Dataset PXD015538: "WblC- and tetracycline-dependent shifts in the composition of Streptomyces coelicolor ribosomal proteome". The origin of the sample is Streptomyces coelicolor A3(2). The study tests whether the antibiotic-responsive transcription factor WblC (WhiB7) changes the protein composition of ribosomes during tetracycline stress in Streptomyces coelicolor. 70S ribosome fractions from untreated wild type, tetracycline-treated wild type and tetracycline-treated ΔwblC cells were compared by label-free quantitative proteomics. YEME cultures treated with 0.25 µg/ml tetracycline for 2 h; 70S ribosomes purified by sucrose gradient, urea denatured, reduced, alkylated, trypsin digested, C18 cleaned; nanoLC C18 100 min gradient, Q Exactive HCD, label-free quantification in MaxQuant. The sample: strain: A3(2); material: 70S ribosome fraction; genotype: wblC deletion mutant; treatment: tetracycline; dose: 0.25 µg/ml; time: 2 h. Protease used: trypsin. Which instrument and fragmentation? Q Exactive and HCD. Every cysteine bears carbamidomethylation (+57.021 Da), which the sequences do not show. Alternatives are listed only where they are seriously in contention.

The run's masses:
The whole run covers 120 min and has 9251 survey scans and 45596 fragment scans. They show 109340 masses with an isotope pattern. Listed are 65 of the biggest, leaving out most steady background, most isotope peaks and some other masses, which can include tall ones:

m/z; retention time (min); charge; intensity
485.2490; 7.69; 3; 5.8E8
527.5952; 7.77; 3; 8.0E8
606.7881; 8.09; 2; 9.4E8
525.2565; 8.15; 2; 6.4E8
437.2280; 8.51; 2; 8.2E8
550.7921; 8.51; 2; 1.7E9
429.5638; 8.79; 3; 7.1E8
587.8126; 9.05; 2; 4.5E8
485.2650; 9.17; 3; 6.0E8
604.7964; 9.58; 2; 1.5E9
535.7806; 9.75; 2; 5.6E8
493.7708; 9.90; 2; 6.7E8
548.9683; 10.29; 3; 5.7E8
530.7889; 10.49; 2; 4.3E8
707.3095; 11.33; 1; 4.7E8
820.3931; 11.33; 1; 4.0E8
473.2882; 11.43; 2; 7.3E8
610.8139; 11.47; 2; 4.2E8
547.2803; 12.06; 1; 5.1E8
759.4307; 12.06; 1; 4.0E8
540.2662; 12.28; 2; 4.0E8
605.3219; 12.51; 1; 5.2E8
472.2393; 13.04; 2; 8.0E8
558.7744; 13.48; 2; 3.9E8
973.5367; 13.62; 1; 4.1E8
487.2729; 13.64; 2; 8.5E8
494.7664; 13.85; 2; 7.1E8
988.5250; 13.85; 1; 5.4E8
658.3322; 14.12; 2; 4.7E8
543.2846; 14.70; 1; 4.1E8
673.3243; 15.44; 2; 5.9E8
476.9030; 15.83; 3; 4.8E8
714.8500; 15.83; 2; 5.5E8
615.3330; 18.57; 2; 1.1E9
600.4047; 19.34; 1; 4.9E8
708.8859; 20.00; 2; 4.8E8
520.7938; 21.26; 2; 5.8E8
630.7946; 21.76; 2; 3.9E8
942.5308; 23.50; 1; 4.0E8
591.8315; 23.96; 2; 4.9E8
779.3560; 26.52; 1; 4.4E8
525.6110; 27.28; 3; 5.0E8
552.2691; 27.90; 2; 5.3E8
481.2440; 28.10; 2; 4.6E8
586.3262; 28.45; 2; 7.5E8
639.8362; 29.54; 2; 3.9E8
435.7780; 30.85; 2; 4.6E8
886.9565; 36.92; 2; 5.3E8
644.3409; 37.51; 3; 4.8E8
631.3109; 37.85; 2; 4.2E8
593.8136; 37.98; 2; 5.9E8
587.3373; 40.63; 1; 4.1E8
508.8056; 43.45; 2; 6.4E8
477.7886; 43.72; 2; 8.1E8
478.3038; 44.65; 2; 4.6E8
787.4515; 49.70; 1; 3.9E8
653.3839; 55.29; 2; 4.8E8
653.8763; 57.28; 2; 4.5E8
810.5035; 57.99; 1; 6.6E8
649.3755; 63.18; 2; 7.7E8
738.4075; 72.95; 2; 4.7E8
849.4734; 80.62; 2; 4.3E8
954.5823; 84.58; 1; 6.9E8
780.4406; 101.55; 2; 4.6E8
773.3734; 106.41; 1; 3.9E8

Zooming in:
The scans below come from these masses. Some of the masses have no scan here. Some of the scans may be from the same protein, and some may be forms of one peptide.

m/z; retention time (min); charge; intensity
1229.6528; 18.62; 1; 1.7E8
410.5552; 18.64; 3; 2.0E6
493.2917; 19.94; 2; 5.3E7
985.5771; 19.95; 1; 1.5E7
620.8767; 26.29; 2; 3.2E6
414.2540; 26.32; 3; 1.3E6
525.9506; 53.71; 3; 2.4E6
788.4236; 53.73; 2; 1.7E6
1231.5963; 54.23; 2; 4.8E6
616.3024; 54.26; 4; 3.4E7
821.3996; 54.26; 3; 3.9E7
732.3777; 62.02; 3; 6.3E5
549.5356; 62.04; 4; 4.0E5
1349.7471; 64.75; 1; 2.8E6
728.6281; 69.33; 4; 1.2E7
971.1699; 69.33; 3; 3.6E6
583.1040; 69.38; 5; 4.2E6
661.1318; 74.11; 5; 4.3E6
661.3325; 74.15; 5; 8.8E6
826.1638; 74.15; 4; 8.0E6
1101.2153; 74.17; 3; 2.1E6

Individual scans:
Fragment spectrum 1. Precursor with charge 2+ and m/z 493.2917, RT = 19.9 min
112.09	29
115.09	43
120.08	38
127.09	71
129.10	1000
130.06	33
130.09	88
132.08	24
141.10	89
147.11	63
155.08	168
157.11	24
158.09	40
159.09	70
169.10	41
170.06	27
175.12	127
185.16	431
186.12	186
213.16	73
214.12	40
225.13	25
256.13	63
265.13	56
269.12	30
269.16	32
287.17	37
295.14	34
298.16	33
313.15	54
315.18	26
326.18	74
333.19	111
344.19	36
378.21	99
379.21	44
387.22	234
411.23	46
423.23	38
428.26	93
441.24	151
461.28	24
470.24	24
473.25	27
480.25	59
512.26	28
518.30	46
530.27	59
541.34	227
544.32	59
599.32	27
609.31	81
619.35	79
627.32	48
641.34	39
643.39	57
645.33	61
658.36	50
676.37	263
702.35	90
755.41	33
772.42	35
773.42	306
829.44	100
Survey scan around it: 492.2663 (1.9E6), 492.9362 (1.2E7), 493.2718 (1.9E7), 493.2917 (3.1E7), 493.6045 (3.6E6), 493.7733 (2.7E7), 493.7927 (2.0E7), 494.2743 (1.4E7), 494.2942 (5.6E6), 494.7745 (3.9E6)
Assignment: IVPGTGKWK (0.99)
Source protein: Small ribosomal subunit protein uS9 (rpsI, Q53875)
Peak assignments:
y1: 147.11
y2: 333.19
y3: 461.28
y4: 518.30
y5: 619.35
y6: 676.37
y7: 773.42
y7 2+: 387.22
b2: 213.16
y1-H2O: 129.10
y1-NH3: 130.09
y2-H2O: 315.18
y6-H2O: 658.36
y7-H2O: 755.41
y7-H2O 2+: 378.21
b8-H2O 2+: 411.23
a2: 185.16
internal PGT: 256.13
internal TGK-H2O: 269.16
internal TGK: 287.17
internal PGTG: 313.15
internal GTGK: 344.19
internal PGTGK: 441.24
internal PGTGKW: 627.32
immonium W: 159.09

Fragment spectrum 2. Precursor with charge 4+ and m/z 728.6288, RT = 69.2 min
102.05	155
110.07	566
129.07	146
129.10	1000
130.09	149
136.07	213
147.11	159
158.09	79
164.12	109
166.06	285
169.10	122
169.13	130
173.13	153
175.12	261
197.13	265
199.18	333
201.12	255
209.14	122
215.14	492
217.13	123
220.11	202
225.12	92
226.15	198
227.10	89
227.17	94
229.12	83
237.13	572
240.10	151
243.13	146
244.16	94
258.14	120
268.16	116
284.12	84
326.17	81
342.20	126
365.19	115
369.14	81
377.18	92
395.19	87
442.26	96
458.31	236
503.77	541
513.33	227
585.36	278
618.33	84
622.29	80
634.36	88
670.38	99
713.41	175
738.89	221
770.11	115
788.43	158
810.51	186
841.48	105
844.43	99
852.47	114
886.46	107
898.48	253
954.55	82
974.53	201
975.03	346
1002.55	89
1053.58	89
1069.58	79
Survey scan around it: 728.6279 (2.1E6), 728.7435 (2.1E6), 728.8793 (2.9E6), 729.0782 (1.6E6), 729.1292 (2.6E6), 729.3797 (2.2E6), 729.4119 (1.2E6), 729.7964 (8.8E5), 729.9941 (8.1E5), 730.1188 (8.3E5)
Assignment: VHQQEVNEPFKVLELDNRYDVIAR (0.90)
Source protein: Small ribosomal subunit protein uS9 (rpsI, Q53875)
Peak assignments:
y1: 175.12
y4: 458.31
y8 2+: 503.77
y12 2+: 738.89
y13 2+: 788.43
y14 2+: 852.47
y16 2+: 974.53
b2: 237.13
b3: 365.19
b5: 622.29
y1-NH3: 158.09
a2: 209.14
internal VLE: 342.20
immonium E: 102.05
immonium H: 110.07
immonium Y: 136.07
y16 2+ 13C: 975.03
Looks chimeric with: KKPEGIYSVIDLQAEPAVVK (3+), giving y1 147.11, y5 513.33, y7 713.41, y9 954.55, y10 1069.58

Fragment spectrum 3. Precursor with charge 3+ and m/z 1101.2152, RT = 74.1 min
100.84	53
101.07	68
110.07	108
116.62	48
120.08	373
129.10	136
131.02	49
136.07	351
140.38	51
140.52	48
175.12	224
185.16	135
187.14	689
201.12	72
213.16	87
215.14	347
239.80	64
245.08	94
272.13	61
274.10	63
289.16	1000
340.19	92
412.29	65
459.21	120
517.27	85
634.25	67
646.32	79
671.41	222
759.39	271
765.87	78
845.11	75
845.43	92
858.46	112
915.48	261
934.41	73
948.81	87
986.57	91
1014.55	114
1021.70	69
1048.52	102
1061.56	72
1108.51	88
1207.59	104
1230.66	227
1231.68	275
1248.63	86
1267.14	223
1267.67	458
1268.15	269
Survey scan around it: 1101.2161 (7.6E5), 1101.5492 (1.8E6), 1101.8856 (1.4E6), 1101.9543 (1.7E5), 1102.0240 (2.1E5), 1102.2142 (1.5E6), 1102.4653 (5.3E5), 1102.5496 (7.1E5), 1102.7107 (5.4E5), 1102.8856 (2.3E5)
Assignment: TLEDYFPNKVHQQEVNEPFKVLELDNR (0.99)
Source protein: Small ribosomal subunit protein uS9 (rpsI, Q53875)
Peak assignments:
y1: 175.12
y2: 289.16
y4: 517.27
y5: 646.32
y6: 759.39
y7: 858.46
y8: 986.57
y10: 1230.66
y15 2+: 915.48
y21 2+: 1267.14
b2: 215.14
b4: 459.21
b9: 1108.51
b10: 1207.59
y2-NH3: 272.13
a2: 187.14
internal VL-CO: 185.16
internal VL: 213.16
internal ED: 245.08
immonium Q: 101.07
immonium H: 110.07
immonium F: 120.08
immonium Y: 136.07
y10 13C: 1231.68

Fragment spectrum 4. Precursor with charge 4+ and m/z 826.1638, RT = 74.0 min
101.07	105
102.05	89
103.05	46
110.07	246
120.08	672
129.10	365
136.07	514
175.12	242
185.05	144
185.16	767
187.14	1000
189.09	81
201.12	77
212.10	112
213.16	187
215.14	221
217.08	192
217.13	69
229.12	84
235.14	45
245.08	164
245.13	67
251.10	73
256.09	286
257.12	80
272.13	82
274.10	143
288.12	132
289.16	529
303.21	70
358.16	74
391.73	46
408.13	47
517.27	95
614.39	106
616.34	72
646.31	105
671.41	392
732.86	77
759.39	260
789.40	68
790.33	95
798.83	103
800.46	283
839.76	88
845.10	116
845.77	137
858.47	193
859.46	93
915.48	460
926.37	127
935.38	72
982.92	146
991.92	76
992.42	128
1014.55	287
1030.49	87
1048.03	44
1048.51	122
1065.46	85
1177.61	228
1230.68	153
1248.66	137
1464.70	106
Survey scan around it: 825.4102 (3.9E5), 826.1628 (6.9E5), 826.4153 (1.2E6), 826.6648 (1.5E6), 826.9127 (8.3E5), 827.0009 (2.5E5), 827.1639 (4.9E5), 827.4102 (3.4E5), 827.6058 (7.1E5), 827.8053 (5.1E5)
Same neutral mass as scan 3, at another charge and at about the same time. The peaks in common include that scan's b2, y1, y2, y4, y5, y6 and y10.
Assignment: TLEDYFPNKVHQQEVNEPFKVLELDNR (0.90)
Source protein: Small ribosomal subunit protein uS9 (rpsI, Q53875)
Peak assignments:
y1: 175.12
y2: 289.16
y4: 517.27
y5: 646.31
y6: 759.39
y10: 1230.68
y17 2+: 1048.03
y21 3+: 845.10
b2: 215.14
y2-NH3: 272.13
a2: 187.14
internal VL-CO: 185.16
internal EV-CO: 201.12
internal PN: 212.10
internal VL: 213.16
internal ED-CO: 217.08
internal FP-CO: 217.13
internal EV: 229.12
internal ED: 245.08
internal FP: 245.13
internal QQ: 257.12
internal LED: 358.16
internal EDY: 408.13
immonium Q: 101.07
immonium E: 102.05
immonium H: 110.07
immonium F: 120.08
immonium Y: 136.07

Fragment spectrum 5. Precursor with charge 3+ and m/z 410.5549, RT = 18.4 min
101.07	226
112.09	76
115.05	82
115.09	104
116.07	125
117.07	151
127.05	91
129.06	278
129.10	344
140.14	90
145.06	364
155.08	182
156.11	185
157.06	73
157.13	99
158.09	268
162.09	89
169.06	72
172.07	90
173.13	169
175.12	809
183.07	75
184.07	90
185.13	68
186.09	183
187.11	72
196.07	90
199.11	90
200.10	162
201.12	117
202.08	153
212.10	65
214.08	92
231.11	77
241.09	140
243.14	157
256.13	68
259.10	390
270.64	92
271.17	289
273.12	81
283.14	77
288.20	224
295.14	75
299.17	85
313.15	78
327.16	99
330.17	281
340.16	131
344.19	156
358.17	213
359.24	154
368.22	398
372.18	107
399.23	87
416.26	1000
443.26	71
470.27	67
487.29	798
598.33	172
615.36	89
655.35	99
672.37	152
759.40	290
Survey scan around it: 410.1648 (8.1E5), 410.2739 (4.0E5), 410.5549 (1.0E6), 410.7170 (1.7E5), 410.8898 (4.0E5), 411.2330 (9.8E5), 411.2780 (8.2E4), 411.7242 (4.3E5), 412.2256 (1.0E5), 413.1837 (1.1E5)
Assignment: ISGGGVSGQAGALR (0.99)
Source protein: Small ribosomal subunit protein uS9 (rpsI, Q53875)
Peak assignments:
y1: 175.12
y2: 288.20
y3: 359.24
y4: 416.26
y5: 487.29
y6: 615.36
y7: 672.37
y8: 759.40
b2: 201.12
b5: 372.18
y1-NH3: 158.09
y2-NH3: 271.17
y4-NH3: 399.23
y5-NH3: 470.27
y6-NH3: 598.33
y7-NH3: 655.35
a2: 173.13
a5: 344.19
internal GG: 115.05
internal SG-CO: 117.07
internal SG-H2O: 127.05
internal AG: 129.06
internal SG: 145.06
internal AL-CO: 157.13
internal GGG: 172.07
internal SGG-H2O: 184.07
internal AL: 185.13
internal GQ: 186.09
internal VS: 187.11
internal QA: 200.10
internal SGG: 202.08
internal SGGG: 259.10
internal SGQ: 273.12
immonium Q: 101.07
immonium R-NH3: 112.09

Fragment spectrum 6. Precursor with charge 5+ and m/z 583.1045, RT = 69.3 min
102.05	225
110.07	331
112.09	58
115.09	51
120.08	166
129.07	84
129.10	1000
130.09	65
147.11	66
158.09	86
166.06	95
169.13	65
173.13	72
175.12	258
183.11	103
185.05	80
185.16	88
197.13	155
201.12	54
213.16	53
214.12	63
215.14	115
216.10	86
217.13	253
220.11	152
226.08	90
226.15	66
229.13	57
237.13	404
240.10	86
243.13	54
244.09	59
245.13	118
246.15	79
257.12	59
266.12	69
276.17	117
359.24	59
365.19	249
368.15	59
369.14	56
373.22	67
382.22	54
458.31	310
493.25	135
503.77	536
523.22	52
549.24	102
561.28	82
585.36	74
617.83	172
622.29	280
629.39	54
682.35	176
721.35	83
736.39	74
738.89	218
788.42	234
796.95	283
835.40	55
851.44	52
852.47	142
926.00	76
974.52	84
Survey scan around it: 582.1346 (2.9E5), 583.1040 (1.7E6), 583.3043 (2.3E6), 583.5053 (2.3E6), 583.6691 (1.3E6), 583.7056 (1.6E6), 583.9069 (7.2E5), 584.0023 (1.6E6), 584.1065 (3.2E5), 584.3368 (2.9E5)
Same neutral mass as scan 2, at another charge and at about the same time. Shared peaks include that scan's b5, y1, y4, y8 2+, y12 2+, y13 2+, y14 2+ and y16 2+.
Assignment: VHQQEVNEPFKVLELDNRYDVIAR (0.99)
Source protein: Small ribosomal subunit protein uS9 (rpsI, Q53875)
Peak assignments:
y1: 175.12
y2: 246.15
y3: 359.24
y4: 458.31
y6: 736.39
y8 2+: 503.77
y9 2+: 561.28
y10 2+: 617.83
y11 2+: 682.35
y12 2+: 738.89
y13 2+: 788.42
y14 2+: 852.47
y15 2+: 926.00
y16 2+: 974.52
b2: 237.13
b3: 365.19
b4: 493.25
b5: 622.29
b6: 721.35
b7: 835.40
y1-NH3: 158.09
y2-NH3: 229.13
internal VL-CO: 185.16
internal VL: 213.16
internal VN: 214.12
internal LE-CO: 215.14
internal NE-CO: 216.10
internal PF-CO: 217.13
internal NE-H2O: 226.08
internal LE: 243.13
internal NE: 244.09
internal PF: 245.13
internal QQ: 257.12
internal HQ: 266.12
internal FK: 276.17
internal PFK: 373.22
internal HQQE: 523.22
internal DNRY: 549.24
immonium E: 102.05
immonium H: 110.07
immonium R-NH3: 112.09
immonium F: 120.08

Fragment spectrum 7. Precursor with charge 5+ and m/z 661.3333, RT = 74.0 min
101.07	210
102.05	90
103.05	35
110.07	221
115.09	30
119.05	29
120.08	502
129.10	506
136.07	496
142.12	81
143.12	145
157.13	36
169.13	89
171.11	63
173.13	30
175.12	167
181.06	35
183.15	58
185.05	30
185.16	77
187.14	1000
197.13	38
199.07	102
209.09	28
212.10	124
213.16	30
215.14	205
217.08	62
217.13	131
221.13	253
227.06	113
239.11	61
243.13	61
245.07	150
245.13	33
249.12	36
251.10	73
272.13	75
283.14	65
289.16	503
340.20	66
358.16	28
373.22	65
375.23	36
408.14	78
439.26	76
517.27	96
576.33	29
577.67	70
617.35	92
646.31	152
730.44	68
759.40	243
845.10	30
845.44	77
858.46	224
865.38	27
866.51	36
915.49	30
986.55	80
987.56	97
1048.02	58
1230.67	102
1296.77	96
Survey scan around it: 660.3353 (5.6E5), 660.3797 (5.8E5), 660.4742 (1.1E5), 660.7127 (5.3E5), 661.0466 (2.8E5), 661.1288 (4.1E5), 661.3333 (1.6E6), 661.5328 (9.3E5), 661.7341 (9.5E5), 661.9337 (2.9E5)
Assignment: TLEDYFPNKVHQQEVNEPFKVLELDNR via the M+1 peak (0.90)
Source protein: Small ribosomal subunit protein uS9 (rpsI, Q53875)
Peak assignments:
y1: 175.12
y2: 289.16
y4: 517.27
y5: 646.31
y6: 759.40
y7: 858.46
y8: 986.55
y10: 1230.67
y17 2+: 1048.02
y21 3+: 845.10
b2: 215.14
y2-NH3: 272.13
b2-H2O: 197.13
a2: 187.14
internal VL-CO: 185.16
internal PN: 212.10
internal VL: 213.16
internal ED-CO: 217.08
internal FP-CO: 217.13
internal ED-H2O: 227.06
internal LE: 243.13
internal ED: 245.07
internal FP: 245.13
internal PNK: 340.20
internal LED: 358.16
internal PFK: 373.22
internal FKV: 375.23
internal EDY: 408.14
internal PNKV: 439.26
immonium Q: 101.07
immonium E: 102.05
immonium H: 110.07
immonium F: 120.08
immonium Y: 136.07
y21 3+ 13C: 845.44
y8 13C: 987.56

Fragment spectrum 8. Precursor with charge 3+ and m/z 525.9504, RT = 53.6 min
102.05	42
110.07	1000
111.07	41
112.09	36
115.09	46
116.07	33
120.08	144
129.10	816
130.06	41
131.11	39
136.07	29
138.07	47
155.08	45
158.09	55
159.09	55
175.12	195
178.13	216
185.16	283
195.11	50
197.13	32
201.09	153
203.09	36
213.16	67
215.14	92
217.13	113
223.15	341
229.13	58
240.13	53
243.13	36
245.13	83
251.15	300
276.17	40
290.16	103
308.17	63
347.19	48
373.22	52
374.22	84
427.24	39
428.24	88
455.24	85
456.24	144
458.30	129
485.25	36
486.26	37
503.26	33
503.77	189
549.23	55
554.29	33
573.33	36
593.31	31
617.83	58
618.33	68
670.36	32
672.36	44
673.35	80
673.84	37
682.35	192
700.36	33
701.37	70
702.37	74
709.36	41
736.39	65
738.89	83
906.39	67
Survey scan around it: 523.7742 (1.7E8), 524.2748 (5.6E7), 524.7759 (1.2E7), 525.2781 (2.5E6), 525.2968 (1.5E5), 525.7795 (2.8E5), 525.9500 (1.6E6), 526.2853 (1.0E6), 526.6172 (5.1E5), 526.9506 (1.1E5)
Against scan 2, the neutral mass is about 1335.66 Da lighter. The peaks in common include that scan's y1, y4, y8 2+ and y12 2+.
Assignment: VLELDNRYDVIAR (0.99)
Source protein: Small ribosomal subunit protein uS9 (rpsI, Q53875)
Peak assignments:
y1: 175.12
y4: 458.30
y5: 573.33
y6: 736.39
y8 2+: 503.77
y10 2+: 617.83
y11 2+: 682.35
y11 3+: 455.24
y12 2+: 738.89
b2: 213.16
b12 2+: 701.37
y1-NH3: 158.09
y2-NH3: 229.13
y11-NH3 2+: 673.84
a2: 185.16
internal DNRY: 549.23
immonium E: 102.05
immonium R-NH3: 112.09
immonium Y: 136.07
y10 2+ 13C: 618.33

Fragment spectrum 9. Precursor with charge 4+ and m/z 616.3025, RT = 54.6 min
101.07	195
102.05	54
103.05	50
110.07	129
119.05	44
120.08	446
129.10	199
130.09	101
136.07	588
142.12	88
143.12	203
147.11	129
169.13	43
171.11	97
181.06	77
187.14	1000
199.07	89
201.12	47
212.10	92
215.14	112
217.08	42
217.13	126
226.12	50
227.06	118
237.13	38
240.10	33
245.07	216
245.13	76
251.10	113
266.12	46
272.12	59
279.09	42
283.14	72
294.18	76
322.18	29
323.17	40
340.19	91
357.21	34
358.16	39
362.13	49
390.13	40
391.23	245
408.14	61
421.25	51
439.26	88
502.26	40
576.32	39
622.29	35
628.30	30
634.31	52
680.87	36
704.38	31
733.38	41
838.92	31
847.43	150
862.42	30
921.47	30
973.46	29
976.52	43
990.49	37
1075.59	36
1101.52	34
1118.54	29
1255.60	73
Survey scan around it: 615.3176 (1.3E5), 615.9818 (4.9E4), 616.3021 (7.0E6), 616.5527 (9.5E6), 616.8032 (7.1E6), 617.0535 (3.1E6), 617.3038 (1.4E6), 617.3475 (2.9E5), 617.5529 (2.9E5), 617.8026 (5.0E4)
Relative to scan 4, this peptide measures about 839.45 Da lighter. Recurring here: that scan's b2. Moved by the same mass, divided by the ion's charge: scan 4's y10 to 391.23 (y3 here), y17 2+ to 628.30 (y10 2+ here).
Assignment: TLEDYFPNKVHQQEVNEPFK (0.99)
Source protein: Small ribosomal subunit protein uS9 (rpsI, Q53875)
Peak assignments:
y1: 147.11
y2: 294.18
y3: 391.23
y5: 634.31
y6: 733.38
y7: 862.42
y8: 990.49
y9: 1118.54
y10: 1255.60
y10 2+: 628.30
y14 2+: 847.43
b2: 215.14
y1-H2O: 129.10
y1-NH3: 130.09
y4-H2O: 502.26
y8-NH3: 973.46
y9-NH3: 1101.52
y14-NH3 2+: 838.92
a2: 187.14
internal PN: 212.10
internal ED-CO: 217.08
internal FP-CO: 217.13
internal ED-H2O: 227.06
internal VH: 237.13
internal ED: 245.07
internal FP: 245.13
internal DY-CO: 251.10
internal HQ: 266.12
internal DY: 279.09
internal PNK: 340.19
internal LED: 358.16
internal EDY-H2O: 390.13
internal EDY: 408.14
internal PNKV: 439.26
internal PNKVH: 576.32
internal PNKVHQ: 704.38
immonium Q: 101.07
immonium E: 102.05
immonium H: 110.07
immonium F: 120.08
immonium Y: 136.07

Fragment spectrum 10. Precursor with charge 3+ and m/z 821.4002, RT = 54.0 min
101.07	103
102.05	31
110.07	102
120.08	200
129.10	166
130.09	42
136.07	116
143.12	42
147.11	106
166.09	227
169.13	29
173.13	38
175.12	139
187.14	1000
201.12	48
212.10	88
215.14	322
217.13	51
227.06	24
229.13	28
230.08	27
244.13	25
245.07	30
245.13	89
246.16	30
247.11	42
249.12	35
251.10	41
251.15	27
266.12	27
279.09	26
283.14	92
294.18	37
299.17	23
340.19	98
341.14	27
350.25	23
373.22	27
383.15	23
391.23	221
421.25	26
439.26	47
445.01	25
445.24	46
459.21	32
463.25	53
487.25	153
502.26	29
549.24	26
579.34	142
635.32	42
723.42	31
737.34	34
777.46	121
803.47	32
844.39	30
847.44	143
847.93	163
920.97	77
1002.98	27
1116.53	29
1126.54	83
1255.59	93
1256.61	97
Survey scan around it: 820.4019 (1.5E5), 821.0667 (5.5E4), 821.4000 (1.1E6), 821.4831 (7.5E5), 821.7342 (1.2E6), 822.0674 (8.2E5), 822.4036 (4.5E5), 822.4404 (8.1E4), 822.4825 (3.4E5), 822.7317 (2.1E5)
Same neutral mass as scan 9, in a different charge state. Recurring here: that scan's b2, y1, y2, y3, y10 and y14 2+.
Assignment: TLEDYFPNKVHQQEVNEPFK (0.90)
Source protein: Small ribosomal subunit protein uS9 (rpsI, Q53875)
Peak assignments:
y1: 147.11
y2: 294.18
y3: 391.23
y10: 1255.59
y14 2+: 847.44
y15 2+: 920.97
b2: 215.14
b4: 459.21
y1-H2O: 129.10
y1-NH3: 130.09
y3-H2O: 373.22
y4-H2O: 502.26
a2: 187.14
internal PN: 212.10
internal FP-CO: 217.13
internal ED-H2O: 227.06
internal ED: 245.07
internal FP: 245.13
internal DY-CO: 251.10
internal HQ: 266.12
internal DY: 279.09
internal PNK: 340.19
internal NEP: 341.14
internal PNKV: 439.26
immonium Q: 101.07
immonium E: 102.05
immonium H: 110.07
immonium F: 120.08
immonium Y: 136.07

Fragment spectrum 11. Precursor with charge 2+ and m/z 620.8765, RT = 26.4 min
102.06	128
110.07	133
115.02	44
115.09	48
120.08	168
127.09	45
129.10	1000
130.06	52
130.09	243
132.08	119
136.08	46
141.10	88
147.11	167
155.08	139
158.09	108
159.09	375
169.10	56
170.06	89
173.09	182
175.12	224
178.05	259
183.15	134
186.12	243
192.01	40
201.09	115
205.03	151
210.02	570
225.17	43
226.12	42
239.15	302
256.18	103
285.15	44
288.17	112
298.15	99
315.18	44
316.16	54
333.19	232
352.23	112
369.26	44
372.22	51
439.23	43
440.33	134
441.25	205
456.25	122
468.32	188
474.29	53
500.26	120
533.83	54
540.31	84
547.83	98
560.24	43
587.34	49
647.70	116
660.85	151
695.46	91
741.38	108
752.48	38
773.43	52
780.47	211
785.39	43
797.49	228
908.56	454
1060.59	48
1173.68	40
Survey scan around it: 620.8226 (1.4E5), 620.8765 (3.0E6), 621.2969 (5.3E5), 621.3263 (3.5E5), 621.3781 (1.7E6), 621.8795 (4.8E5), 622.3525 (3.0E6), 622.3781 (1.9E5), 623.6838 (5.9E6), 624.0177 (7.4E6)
Relative to scan 1, the neutral mass is about 255.17 Da heavier. Shared peaks include that scan's y1, y2 and y7. Shifted by that mass: that scan's b2 to 468.32 (b4 here).
Assignment: VRIVPGTGKWK (0.99)
Source protein: Small ribosomal subunit protein uS9 (rpsI, Q53875)
Peak assignments:
y1: 147.11
y2: 333.19
y7: 773.43
b2: 256.18
b3: 369.26
b4: 468.32
b8: 780.47
b9: 908.56
b10 2+: 547.83
y1-H2O: 129.10
y1-NH3: 130.09
y2-H2O: 315.18
y2-NH3: 316.16
b2-NH3: 239.15
b3-NH3: 352.23
a4: 440.33
a8: 752.48
internal PGTGK: 441.25
immonium W: 159.09

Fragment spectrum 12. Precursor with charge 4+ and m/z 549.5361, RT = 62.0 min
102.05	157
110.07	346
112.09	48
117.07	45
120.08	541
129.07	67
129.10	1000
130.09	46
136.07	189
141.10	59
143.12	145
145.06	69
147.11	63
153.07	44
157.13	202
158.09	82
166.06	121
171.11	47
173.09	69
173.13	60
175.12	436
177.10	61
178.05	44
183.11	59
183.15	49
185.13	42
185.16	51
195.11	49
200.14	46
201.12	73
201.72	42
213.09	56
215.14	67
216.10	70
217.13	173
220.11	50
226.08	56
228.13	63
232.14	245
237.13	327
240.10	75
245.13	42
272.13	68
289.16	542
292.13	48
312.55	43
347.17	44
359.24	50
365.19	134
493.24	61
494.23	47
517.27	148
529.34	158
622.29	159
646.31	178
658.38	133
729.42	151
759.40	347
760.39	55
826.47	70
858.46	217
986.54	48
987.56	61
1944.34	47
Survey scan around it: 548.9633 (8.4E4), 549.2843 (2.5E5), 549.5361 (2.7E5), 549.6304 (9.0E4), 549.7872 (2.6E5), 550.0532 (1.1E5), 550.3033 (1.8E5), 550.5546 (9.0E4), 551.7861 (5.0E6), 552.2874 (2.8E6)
Assignment: VHQQEVNEPFKVLELDNR via the M+1 peak (0.98)
Source protein: Small ribosomal subunit protein uS9 (rpsI, Q53875)
Peak assignments:
y1: 175.12
y2: 289.16
y4: 517.27
y5: 646.31
y6: 759.40
y7: 858.46
y8: 986.54
b2: 237.13
b3: 365.19
b4: 493.24
b5: 622.29
y1-NH3: 158.09
y2-NH3: 272.13
internal PF-CO: 217.13
internal PF: 245.13
immonium E: 102.05
immonium H: 110.07
immonium R-NH3: 112.09
immonium F: 120.08

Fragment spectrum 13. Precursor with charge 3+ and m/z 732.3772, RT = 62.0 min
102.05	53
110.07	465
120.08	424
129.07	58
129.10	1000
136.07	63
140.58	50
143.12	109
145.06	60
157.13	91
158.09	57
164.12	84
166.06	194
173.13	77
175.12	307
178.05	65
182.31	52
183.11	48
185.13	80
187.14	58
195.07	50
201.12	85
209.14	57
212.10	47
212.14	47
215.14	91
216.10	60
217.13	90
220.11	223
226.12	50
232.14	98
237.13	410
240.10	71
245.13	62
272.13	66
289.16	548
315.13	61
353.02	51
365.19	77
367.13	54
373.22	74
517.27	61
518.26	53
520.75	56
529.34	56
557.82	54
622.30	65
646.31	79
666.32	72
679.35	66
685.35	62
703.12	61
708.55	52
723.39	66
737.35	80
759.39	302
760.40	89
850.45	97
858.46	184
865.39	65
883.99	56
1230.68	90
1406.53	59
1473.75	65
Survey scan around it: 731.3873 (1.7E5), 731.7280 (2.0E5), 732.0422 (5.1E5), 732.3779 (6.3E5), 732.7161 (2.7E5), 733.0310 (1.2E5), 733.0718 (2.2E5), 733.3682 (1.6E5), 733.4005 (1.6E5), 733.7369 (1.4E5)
Assignment: VHQQEVNEPFKVLELDNR via the M+1 peak (0.98)
Source protein: Small ribosomal subunit protein uS9 (rpsI, Q53875)
Peak assignments:
y1: 175.12
y2: 289.16
y4: 517.27
y5: 646.31
y6: 759.39
y7: 858.46
y10: 1230.68
y12: 1473.75
b2: 237.13
b3: 365.19
b5: 622.30
y1-NH3: 158.09
y2-NH3: 272.13
a2: 209.14
internal PF-CO: 217.13
internal PF: 245.13
internal PFK: 373.22
immonium E: 102.05
immonium H: 110.07
immonium F: 120.08

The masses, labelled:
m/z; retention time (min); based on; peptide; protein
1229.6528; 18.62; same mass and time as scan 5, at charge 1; ISGGGVSGQAGALR; rpsI
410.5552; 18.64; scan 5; ISGGGVSGQAGALR; rpsI
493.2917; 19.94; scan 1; IVPGTGKWK; rpsI
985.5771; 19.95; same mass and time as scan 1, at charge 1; IVPGTGKWK; rpsI
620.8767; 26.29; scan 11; VRIVPGTGKWK; rpsI
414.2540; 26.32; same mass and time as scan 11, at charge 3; VRIVPGTGKWK; rpsI
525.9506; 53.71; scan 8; VLELDNRYDVIAR; rpsI
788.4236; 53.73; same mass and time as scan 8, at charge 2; VLELDNRYDVIAR; rpsI
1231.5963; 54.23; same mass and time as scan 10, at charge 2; TLEDYFPNKVHQQEVNEPFK; rpsI
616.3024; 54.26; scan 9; TLEDYFPNKVHQQEVNEPFK; rpsI
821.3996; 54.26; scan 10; TLEDYFPNKVHQQEVNEPFK; rpsI
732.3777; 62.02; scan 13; VHQQEVNEPFKVLELDNR via the M+1 peak; rpsI
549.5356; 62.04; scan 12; VHQQEVNEPFKVLELDNR via the M+1 peak; rpsI
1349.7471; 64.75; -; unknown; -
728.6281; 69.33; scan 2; VHQQEVNEPFKVLELDNRYDVIAR; rpsI
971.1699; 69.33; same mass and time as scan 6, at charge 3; VHQQEVNEPFKVLELDNRYDVIAR; rpsI
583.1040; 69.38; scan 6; VHQQEVNEPFKVLELDNRYDVIAR; rpsI
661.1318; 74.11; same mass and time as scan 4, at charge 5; TLEDYFPNKVHQQEVNEPFKVLELDNR; rpsI
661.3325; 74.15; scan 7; TLEDYFPNKVHQQEVNEPFKVLELDNR via the M+1 peak; rpsI
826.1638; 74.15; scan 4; TLEDYFPNKVHQQEVNEPFKVLELDNR; rpsI
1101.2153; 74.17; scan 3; TLEDYFPNKVHQQEVNEPFKVLELDNR; rpsI

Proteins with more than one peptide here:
- Scans 1, 2, 3, 4, 5, 6, 7, 8, 9, 10, 11, 12 and 13: 8 peptides of Small ribosomal subunit protein uS9 (rpsI, Q53875). These scans cover residues 58-68 and 73-119 of its 170 residues.